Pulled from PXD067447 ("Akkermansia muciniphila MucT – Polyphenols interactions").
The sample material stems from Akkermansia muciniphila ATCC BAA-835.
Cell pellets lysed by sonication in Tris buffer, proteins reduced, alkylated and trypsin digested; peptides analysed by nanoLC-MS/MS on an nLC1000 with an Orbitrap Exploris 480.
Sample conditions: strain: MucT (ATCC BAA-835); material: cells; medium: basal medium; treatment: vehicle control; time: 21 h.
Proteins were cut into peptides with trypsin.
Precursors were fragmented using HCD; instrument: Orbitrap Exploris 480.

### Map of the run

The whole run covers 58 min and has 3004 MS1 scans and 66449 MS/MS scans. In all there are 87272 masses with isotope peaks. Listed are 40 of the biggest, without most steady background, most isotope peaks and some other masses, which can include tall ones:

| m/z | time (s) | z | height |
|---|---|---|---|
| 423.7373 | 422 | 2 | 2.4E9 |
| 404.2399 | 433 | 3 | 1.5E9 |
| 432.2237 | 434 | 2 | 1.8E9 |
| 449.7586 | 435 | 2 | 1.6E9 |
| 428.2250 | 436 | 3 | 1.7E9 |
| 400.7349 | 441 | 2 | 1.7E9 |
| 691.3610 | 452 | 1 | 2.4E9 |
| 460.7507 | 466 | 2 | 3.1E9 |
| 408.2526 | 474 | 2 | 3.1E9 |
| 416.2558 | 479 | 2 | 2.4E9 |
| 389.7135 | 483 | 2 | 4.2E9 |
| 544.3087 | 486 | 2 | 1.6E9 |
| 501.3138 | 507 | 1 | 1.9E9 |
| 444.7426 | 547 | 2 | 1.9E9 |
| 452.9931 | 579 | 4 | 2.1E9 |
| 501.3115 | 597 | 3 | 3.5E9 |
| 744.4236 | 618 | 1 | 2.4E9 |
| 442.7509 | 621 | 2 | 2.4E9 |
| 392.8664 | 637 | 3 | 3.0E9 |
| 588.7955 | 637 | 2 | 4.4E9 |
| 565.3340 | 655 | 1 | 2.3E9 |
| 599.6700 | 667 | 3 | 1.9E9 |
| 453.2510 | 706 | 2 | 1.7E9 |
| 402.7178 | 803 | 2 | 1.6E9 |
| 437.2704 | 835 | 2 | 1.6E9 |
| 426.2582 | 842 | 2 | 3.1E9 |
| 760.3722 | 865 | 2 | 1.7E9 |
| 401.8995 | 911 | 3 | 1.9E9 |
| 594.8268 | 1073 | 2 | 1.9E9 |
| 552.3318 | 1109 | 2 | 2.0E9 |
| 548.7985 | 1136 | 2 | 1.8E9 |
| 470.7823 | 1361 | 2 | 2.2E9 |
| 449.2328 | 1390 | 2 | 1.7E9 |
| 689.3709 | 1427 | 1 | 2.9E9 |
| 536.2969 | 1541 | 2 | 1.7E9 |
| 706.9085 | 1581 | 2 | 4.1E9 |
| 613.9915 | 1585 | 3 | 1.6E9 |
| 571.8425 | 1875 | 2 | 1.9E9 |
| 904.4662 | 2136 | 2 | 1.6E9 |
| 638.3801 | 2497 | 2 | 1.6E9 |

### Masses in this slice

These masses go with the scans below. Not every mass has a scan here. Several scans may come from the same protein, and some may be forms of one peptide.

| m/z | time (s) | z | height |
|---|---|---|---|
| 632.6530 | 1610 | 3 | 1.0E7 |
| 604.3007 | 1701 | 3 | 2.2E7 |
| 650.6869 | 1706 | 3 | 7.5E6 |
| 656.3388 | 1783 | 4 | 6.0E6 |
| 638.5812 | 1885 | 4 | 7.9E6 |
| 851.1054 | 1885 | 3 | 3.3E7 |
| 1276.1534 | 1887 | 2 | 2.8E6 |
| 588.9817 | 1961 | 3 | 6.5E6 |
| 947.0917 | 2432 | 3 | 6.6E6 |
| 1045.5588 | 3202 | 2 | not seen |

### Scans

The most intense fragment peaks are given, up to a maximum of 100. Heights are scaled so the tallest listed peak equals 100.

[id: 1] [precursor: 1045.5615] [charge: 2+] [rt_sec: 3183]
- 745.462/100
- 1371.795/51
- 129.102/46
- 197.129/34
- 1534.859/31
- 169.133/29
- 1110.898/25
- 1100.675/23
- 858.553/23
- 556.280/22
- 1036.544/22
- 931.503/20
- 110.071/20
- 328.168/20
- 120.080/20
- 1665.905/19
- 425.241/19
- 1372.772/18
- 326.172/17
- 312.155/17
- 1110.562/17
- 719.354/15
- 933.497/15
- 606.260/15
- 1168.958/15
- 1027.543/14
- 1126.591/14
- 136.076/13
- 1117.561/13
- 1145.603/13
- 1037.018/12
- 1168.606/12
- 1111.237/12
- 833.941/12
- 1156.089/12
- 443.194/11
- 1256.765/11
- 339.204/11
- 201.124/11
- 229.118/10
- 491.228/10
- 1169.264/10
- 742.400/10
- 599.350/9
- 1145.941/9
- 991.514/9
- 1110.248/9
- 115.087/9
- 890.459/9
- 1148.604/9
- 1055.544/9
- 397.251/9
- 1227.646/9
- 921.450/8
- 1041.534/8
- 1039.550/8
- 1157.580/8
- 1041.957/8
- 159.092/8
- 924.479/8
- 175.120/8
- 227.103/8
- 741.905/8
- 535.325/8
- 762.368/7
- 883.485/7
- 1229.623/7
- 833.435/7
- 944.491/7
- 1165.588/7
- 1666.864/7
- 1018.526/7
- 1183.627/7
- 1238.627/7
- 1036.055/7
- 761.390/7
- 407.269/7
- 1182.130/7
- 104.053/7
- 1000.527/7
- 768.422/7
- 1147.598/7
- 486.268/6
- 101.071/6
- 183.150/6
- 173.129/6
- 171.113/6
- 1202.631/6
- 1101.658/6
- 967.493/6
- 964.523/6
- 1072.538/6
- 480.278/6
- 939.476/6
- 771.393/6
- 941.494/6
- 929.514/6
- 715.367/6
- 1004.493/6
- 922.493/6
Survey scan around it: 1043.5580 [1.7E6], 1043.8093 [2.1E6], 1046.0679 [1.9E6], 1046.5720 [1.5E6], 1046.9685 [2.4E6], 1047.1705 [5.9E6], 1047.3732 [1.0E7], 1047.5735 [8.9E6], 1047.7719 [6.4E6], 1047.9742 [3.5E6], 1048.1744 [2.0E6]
Peptide call: IDPVMYN(deam)GVEIIPLQFLK (prob. 99%)
From: Saccharopine dehydrogenase (Amuc_0148, B2ULU8)
Interpreted peaks:
407.269 y(3)
535.325 y(4)
745.462 y(6)
858.553 y(7)
1100.675 y(9)
1256.765 y(11)
1371.795 y(12)
1534.859 y(13)
1665.905 y(14)
931.503 y(16) 2+
229.118 b(2)
326.172 b(3)
425.241 b(4)
556.280 b(5)
719.354 b(6)
129.102 y(1)-H2O
1666.864 b(15)-NH3
201.124 a(2)
312.155 int DPV
328.168 int PVM
339.204 int PLQ
443.194 int DPVM
606.260 int PVMYN(deam)
101.071 imm. Q
104.053 imm. M
120.080 imm. F
136.076 imm. Y

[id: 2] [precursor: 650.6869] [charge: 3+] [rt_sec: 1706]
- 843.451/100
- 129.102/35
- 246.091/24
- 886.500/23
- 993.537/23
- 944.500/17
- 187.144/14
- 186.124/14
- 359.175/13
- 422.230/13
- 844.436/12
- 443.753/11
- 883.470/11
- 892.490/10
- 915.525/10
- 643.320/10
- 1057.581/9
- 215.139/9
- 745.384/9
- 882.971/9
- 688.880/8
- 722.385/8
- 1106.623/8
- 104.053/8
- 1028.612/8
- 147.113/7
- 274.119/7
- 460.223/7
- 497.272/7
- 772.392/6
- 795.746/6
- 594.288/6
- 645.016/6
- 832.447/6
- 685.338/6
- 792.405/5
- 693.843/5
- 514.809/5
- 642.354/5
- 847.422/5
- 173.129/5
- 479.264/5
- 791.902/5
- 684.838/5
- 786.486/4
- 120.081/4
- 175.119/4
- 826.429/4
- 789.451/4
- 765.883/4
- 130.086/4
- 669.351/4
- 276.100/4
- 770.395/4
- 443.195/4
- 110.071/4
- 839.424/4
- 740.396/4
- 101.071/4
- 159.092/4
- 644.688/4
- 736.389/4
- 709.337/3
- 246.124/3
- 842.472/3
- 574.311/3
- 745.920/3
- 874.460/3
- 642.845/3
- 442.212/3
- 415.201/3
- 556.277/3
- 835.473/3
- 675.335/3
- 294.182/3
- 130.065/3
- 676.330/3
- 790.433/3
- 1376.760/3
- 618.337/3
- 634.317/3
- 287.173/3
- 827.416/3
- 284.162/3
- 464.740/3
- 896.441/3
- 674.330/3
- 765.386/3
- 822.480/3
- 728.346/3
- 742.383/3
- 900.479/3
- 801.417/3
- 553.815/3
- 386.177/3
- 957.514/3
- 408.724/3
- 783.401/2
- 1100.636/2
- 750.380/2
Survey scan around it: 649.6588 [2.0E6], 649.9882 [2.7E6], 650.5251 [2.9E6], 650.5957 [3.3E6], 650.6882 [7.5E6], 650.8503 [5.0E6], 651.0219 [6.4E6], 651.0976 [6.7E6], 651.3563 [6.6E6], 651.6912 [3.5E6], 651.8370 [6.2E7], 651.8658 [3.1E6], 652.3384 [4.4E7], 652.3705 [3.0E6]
Peptide call: GKTC(pam)IGNVITGIKDGQFK (prob. 75%) / other (prob. 25%)
From: Saccharopine dehydrogenase (Amuc_0148, B2ULU8), if the peptide is right
Interpreted peaks:
147.113 y(1)
294.182 y(2)
479.264 y(4)
594.288 y(5)
722.385 y(6)
835.473 y(7)
892.490 y(8)
993.537 y(9)
497.272 y(9) 2+
1106.623 y(10)
553.815 y(10) 2+
1376.760 y(13)
688.880 y(13) 2+
832.447 y(15) 2+
882.971 y(16) 2+
186.124 b(2)
287.173 b(3)
844.436 b(8)
957.514 b(9)
129.102 y(1)-H2O
130.086 y(1)-NH3
874.460 y(16)-NH3 2+
728.346 b(7)-NH3
826.429 b(8)-H2O
827.416 b(8)-NH3
644.688 p-H2O 3+
645.016 p-NH3 3+
101.071 imm. Q
120.081 imm. F
883.470 y(16) 2+ M+1

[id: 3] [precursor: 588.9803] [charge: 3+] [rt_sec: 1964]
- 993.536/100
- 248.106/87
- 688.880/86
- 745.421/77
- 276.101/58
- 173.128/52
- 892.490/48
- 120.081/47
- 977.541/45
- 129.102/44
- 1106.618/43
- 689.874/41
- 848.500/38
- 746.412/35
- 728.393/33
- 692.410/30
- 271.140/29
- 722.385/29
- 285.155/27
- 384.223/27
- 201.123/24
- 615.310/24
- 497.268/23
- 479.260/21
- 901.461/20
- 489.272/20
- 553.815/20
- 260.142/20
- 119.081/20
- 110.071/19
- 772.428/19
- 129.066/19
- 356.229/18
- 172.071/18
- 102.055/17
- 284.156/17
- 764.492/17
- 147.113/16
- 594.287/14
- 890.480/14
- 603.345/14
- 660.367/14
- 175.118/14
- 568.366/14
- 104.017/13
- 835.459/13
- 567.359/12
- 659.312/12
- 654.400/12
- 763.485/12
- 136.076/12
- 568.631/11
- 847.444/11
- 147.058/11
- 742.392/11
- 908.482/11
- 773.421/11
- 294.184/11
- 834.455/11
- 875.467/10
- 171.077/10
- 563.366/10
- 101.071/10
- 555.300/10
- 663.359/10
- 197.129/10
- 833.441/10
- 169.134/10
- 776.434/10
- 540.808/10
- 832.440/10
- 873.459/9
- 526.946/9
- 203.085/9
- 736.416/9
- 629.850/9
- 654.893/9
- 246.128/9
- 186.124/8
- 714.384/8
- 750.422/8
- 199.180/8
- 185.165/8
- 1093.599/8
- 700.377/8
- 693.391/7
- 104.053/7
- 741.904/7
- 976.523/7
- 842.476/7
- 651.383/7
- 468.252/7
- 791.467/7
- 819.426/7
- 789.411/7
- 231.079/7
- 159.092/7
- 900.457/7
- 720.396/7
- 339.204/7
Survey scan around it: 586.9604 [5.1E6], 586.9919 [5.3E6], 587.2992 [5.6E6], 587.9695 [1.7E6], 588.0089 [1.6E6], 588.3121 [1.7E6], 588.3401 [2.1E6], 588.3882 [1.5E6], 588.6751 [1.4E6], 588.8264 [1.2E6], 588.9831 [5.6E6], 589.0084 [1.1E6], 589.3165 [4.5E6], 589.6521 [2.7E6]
Peptide call: TC(pam)IGNVITGIKDGQFK (prob. 90%)
From: Saccharopine dehydrogenase (Amuc_0148, B2ULU8)
Interpreted peaks:
147.113 y(1)
294.184 y(2)
479.260 y(4)
594.287 y(5)
722.385 y(6)
835.459 y(7)
892.490 y(8)
993.536 y(9)
497.268 y(9) 2+
1106.618 y(10)
553.815 y(10) 2+
603.345 y(11) 2+
660.367 y(12) 2+
688.880 y(13) 2+
745.421 y(14) 2+
832.440 y(15) 2+
555.300 y(15) 3+
276.101 b(2)
659.312 b(6)
873.459 b(8)
129.102 y(1)-H2O
875.467 y(8)-NH3
976.523 y(9)-NH3
736.416 y(14)-H2O 2+
248.106 a(2)
172.071 int GN
271.140 int GNV
285.155 int IGN
384.223 int IGNV
101.071 imm. Q
120.081 imm. F

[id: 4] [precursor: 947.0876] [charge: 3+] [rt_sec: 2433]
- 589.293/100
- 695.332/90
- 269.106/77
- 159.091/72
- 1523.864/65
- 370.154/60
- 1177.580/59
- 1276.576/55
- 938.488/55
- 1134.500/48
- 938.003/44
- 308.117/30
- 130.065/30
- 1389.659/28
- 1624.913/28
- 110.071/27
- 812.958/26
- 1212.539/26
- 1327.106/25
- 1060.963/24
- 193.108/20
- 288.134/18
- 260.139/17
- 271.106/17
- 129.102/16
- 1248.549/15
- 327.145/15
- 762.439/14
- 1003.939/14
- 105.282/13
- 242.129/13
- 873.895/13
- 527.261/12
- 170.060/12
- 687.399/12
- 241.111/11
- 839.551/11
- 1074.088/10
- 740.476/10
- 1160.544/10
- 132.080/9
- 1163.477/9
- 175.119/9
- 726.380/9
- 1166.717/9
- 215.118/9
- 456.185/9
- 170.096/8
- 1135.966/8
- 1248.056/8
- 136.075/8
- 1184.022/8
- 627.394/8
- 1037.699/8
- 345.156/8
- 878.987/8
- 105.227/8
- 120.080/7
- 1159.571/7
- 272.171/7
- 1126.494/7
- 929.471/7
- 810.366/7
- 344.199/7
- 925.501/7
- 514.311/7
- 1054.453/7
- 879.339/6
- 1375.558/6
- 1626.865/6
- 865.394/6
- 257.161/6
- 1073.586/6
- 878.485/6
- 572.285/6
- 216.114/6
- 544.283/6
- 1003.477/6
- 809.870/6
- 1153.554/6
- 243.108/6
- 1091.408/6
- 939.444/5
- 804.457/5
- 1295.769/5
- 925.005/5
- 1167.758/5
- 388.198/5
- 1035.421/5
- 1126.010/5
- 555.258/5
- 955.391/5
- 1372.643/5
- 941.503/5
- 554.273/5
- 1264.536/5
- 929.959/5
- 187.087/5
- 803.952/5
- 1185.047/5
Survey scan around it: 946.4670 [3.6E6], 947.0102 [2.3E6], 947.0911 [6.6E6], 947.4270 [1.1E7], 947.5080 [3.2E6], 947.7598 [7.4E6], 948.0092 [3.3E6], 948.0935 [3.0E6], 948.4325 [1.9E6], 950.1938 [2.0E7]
Peptide call: WTGAGVFNMEQNDPDPFMDELNRR (prob. 99%)
From: Saccharopine dehydrogenase (Amuc_0148, B2ULU8)
Interpreted peaks:
175.119 y(1)
687.399 y(5)
344.199 y(5) 2+
1177.580 y(9)
589.293 y(9) 2+
1389.659 y(11)
695.332 y(11) 2+
809.870 y(13) 2+
873.895 y(14) 2+
1003.939 y(16) 2+
1060.963 y(17) 2+
1134.500 y(18) 2+
1184.022 y(19) 2+
1212.539 y(20) 2+
1248.056 y(21) 2+
1276.576 y(22) 2+
1327.106 y(23) 2+
288.134 b(2)
345.156 b(3)
572.285 b(6)
1159.571 y(9)-H2O
1160.544 y(9)-NH3
1372.643 y(11)-NH3
865.394 y(14)-NH3 2+
327.145 b(3)-H2O
554.273 b(6)-H2O
260.139 a(2)
243.108 int QN
120.080 imm. F
159.091 imm. W
810.366 y(13) 2+ M+1
1248.549 y(21) 2+ M+1
Probable second peptide in the scan: HMTPMEEVVVLLNKPR, 2+, precursor 947.01. Ions: b(2) 269.106, y(2) 272.171, b(3) 370.154, y(4) 514.311, y(5) 627.394, y(6) 740.476, y(7) 839.551, y(11) 1295.769, y(13) 1523.864, y(14) 1624.913

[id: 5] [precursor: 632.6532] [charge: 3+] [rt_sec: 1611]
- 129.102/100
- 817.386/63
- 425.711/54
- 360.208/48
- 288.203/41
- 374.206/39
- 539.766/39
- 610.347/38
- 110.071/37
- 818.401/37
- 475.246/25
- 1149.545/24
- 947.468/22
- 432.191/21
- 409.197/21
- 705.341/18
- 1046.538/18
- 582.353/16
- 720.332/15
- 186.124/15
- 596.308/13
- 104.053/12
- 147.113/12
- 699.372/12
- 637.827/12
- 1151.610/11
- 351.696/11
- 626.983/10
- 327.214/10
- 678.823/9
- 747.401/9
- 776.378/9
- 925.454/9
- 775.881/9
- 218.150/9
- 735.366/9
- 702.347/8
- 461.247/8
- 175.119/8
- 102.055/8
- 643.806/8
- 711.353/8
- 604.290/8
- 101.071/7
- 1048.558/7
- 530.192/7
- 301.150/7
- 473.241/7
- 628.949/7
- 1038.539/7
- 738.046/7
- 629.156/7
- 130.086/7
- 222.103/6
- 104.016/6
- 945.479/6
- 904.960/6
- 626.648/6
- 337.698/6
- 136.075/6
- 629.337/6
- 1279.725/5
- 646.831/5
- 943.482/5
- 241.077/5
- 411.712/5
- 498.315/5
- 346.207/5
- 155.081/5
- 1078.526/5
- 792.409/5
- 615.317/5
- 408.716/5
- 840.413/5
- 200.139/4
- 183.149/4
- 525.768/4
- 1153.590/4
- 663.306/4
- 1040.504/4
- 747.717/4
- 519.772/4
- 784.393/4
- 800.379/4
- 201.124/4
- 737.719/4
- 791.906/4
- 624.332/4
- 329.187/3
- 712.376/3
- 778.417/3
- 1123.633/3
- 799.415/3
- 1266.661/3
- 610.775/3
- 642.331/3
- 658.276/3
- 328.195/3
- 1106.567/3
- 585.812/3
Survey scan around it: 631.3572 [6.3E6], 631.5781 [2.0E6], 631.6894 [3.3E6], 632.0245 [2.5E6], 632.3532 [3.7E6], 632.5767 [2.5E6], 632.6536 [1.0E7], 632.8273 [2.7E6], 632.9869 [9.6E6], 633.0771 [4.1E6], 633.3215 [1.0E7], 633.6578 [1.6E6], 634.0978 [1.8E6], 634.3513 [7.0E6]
Peptide call: RGLPWHCVELTEEQAK (prob. 99%)
From: Saccharopine dehydrogenase (Amuc_0148, B2ULU8)
Interpreted peaks:
147.113 y(1)
218.150 y(2)
346.207 y(3)
475.246 y(4)
604.290 y(5)
705.341 y(6)
947.468 y(8)
1046.538 y(9)
1149.545 y(10)
643.806 y(11) 2+
327.214 b(3)
610.347 b(5)
747.401 b(6)
374.206 b(6) 2+
425.711 b(7) 2+
1078.526 b(9)
539.766 b(9) 2+
596.308 b(10) 2+
646.831 b(11) 2+
711.353 b(12) 2+
775.881 b(13) 2+
129.102 y(1)-H2O
130.086 y(1)-NH3
200.139 y(2)-H2O
201.124 y(2)-NH3
637.827 b(11)-H2O 2+
702.347 b(12)-H2O 2+
582.353 a(5)
626.648 p-H2O 3+
626.983 p-NH3 3+
101.071 imm. Q
102.055 imm. E
110.071 imm. H
776.378 b(13) 2+ M+1

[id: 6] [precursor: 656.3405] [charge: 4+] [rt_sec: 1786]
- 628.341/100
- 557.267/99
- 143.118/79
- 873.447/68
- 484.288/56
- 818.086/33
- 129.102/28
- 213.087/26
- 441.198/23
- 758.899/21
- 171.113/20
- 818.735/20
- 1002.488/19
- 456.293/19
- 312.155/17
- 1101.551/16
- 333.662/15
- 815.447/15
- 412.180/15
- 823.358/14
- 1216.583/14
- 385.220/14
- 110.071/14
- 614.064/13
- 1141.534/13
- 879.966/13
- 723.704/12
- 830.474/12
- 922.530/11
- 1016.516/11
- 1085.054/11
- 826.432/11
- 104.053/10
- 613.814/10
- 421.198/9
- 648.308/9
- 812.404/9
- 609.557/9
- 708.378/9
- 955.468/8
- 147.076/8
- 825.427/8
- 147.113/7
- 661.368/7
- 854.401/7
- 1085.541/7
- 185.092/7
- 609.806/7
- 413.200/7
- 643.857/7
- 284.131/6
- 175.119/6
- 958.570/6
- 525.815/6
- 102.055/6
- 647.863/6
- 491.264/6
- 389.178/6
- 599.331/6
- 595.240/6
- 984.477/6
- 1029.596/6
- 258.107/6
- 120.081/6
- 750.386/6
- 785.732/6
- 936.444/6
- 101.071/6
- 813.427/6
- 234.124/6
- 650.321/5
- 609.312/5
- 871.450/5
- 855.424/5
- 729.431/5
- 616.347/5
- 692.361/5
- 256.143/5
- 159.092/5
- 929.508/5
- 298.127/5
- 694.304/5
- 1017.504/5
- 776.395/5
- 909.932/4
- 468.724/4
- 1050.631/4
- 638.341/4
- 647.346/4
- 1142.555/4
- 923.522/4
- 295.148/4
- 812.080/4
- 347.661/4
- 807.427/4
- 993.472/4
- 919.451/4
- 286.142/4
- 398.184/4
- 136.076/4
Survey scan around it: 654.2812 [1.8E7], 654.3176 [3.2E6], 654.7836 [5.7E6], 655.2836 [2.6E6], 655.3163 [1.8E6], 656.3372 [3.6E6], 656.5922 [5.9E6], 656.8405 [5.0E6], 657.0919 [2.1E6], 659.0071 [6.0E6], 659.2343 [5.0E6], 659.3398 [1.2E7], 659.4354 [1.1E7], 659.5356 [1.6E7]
Peptide call: GLPWHC(pam)VELTEEQAKTLKVNQQ (prob. 65%) / other (prob. 35%)
From: Saccharopine dehydrogenase (Amuc_0148, B2ULU8), if the peptide is right
Interpreted peaks:
147.076 y(1)
389.178 y(3)
616.347 y(5)
729.431 y(6)
830.474 y(7)
958.570 y(8)
1029.596 y(9)
643.857 y(11) 2+
708.378 y(12) 2+
758.899 y(13) 2+
815.447 y(14) 2+
879.966 y(15) 2+
929.508 y(16) 2+
1016.516 y(17) 2+
1085.054 y(18) 2+
723.704 y(18) 3+
785.732 y(19) 3+
818.086 y(20) 3+
613.814 y(20) 4+
171.113 b(2)
993.472 b(8)
258.107 y(2)-NH3
750.386 y(13)-NH3 2+
871.450 y(15)-NH3 2+
143.118 a(2)
421.198 int PWH
823.358 int PWHC(pam)VE
101.071 imm. Q
102.055 imm. E
110.071 imm. H
159.092 imm. W
614.064 y(20) 4+ M+1

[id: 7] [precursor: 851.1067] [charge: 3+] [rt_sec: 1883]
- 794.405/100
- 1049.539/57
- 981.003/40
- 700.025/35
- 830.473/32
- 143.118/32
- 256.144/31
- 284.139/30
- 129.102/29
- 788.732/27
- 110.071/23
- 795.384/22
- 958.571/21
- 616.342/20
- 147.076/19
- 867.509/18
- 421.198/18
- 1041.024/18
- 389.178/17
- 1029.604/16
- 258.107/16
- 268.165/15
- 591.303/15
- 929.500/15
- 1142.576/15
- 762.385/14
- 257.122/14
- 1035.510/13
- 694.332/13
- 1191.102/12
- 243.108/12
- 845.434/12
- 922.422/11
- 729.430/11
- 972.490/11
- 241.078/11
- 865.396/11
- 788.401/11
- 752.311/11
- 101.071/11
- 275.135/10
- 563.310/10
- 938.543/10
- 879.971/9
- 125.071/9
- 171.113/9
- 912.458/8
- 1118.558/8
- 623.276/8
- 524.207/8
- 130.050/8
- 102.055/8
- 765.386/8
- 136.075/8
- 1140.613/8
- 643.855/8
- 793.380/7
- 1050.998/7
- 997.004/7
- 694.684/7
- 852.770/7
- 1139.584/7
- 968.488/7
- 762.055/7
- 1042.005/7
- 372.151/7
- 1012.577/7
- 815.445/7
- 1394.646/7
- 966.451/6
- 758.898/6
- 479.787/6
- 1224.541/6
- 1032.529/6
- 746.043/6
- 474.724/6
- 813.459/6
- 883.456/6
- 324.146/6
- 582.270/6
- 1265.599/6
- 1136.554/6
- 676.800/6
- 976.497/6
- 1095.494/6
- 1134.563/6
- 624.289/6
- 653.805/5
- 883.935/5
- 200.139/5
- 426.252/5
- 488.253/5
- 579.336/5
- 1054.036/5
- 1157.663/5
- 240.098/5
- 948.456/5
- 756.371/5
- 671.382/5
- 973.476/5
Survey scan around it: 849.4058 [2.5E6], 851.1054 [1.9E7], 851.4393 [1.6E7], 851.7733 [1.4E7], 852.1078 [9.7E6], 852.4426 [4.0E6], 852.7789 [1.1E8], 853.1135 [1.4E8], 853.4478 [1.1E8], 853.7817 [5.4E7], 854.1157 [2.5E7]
Peptide call: GLPWHCVELTEEQAKTLKVNQQ (prob. 99%)
From: Saccharopine dehydrogenase (Amuc_0148, B2ULU8)
Interpreted peaks:
147.076 y(1)
275.135 y(2)
389.178 y(3)
616.342 y(5)
729.430 y(6)
830.473 y(7)
958.571 y(8)
479.787 y(8) 2+
1029.604 y(9)
1157.663 y(10)
579.336 y(10) 2+
643.855 y(11) 2+
758.898 y(13) 2+
815.445 y(14) 2+
879.971 y(15) 2+
929.500 y(16) 2+
981.003 y(17) 2+
1049.539 y(18) 2+
1142.576 y(19) 2+
762.055 y(19) 3+
1191.102 y(20) 2+
794.405 y(20) 3+
171.113 b(2)
268.165 b(3)
591.303 b(5)
793.380 b(7)
922.422 b(8)
1035.510 b(9)
1136.554 b(10)
1265.599 b(11)
1394.646 b(12)
968.488 b(17) 2+
1032.529 b(18) 2+
130.050 y(1)-NH3
257.122 y(2)-H2O
258.107 y(2)-NH3
372.151 y(3)-NH3
1012.577 y(9)-NH3
972.490 y(17)-NH3 2+
1041.024 y(18)-NH3 2+
143.118 a(2)
563.310 a(5)
765.386 a(7)
845.434 p-NH3 3+
200.139 int AK
241.078 int HC
243.108 int NQ
256.144 int PW-CO
284.139 int PW
324.146 int WH
421.198 int PWH
524.207 int PWHC
623.276 int PWHCV
101.071 imm. Q
102.055 imm. E
110.071 imm. H
762.385 y(19) 3+ M+1

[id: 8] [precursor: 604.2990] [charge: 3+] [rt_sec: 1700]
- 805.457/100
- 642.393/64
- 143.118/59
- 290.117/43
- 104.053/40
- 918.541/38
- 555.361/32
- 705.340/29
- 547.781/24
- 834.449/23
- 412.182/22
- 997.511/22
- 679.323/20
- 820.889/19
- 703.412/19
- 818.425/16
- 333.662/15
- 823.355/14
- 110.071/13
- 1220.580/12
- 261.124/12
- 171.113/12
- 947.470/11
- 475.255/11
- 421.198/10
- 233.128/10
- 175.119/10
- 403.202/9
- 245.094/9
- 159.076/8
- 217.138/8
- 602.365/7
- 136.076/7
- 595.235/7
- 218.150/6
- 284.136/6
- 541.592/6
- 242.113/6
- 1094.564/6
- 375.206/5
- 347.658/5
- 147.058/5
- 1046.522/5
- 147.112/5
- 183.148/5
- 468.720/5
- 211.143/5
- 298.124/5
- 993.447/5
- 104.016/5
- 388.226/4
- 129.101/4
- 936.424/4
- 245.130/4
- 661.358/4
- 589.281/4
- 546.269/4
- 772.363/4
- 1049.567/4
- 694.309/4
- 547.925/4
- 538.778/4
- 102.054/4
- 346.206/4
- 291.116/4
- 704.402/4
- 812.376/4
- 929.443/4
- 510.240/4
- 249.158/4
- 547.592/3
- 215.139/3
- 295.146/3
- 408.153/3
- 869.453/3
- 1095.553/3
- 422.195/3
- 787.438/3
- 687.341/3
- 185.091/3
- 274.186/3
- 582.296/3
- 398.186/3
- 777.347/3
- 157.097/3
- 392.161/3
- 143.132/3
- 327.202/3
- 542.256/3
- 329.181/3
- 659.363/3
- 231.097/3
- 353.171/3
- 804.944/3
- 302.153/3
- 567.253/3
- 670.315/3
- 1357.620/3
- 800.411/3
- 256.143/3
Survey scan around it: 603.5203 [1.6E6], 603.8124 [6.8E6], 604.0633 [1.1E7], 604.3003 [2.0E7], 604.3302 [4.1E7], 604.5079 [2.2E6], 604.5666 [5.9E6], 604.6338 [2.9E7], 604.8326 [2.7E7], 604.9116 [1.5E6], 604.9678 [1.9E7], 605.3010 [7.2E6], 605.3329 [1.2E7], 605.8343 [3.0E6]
Against scan 5, this peptide measures about 85.06 Da lighter. Recurring here: that scan's y(1), y(2), y(3), y(4), y(6), y(8) and y(9). Moved by the same mass: scan 5's b(9) to 993.447 (b(8) here).
Peptide call: GLPWHC(pam)VELTEEQAK (prob. 65%) / other (prob. 35%)
From: Saccharopine dehydrogenase (Amuc_0148, B2ULU8), if the peptide is right
Interpreted peaks:
147.112 y(1)
218.150 y(2)
346.206 y(3)
475.255 y(4)
705.340 y(6)
353.171 y(6) 2+
818.425 y(7)
947.470 y(8)
1046.522 y(9)
1220.580 y(10)
1357.620 y(11)
679.323 y(11) 2+
772.363 y(12) 2+
820.889 y(13) 2+
547.592 y(13) 3+
171.113 b(2)
993.447 b(8)
129.101 y(1)-H2O
329.181 y(3)-NH3
687.341 y(6)-H2O
800.411 y(7)-H2O
929.443 y(8)-H2O
670.315 y(11)-H2O 2+
812.376 y(13)-NH3 2+
143.118 a(2)
421.198 int PWH
694.309 int PWHC(pam)V
823.355 int PWHC(pam)VE
102.054 imm. E
110.071 imm. H
547.925 y(13) 3+ M+1

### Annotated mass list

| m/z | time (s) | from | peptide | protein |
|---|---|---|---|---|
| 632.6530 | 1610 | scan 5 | RGLPWHCVELTEEQAK | Saccharopine dehydrogenase (B2ULU8) |
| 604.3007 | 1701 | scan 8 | GLPWHC(pam)VELTEEQAK (uncertain) | Saccharopine dehydrogenase (B2ULU8), if the peptide is right |
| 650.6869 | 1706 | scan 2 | GKTC(pam)IGNVITGIKDGQFK (uncertain) | Saccharopine dehydrogenase (B2ULU8), if the peptide is right |
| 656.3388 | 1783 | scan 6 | GLPWHC(pam)VELTEEQAKTLKVNQQ (uncertain) | Saccharopine dehydrogenase (B2ULU8), if the peptide is right |
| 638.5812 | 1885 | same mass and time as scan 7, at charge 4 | GLPWHCVELTEEQAKTLKVNQQ | Saccharopine dehydrogenase (B2ULU8) |
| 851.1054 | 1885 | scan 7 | GLPWHCVELTEEQAKTLKVNQQ | Saccharopine dehydrogenase (B2ULU8) |
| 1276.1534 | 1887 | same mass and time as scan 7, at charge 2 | GLPWHCVELTEEQAKTLKVNQQ | Saccharopine dehydrogenase (B2ULU8) |
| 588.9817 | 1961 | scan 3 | TC(pam)IGNVITGIKDGQFK | Saccharopine dehydrogenase (B2ULU8) |
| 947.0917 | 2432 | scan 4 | WTGAGVFNMEQNDPDPFMDELNRR | Saccharopine dehydrogenase (B2ULU8) |
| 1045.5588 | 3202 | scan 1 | IDPVMYN(deam)GVEIIPLQFLK | Saccharopine dehydrogenase (B2ULU8) |

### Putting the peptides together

- Scans 1, 3, 4, 5 and 7: 5 peptides of Saccharopine dehydrogenase (Amuc_0148, B2ULU8). These scans cover residues 273-290, 307-322 and 364-409 of its 409 residues. Scans 2, 6 and 8 may belong here too.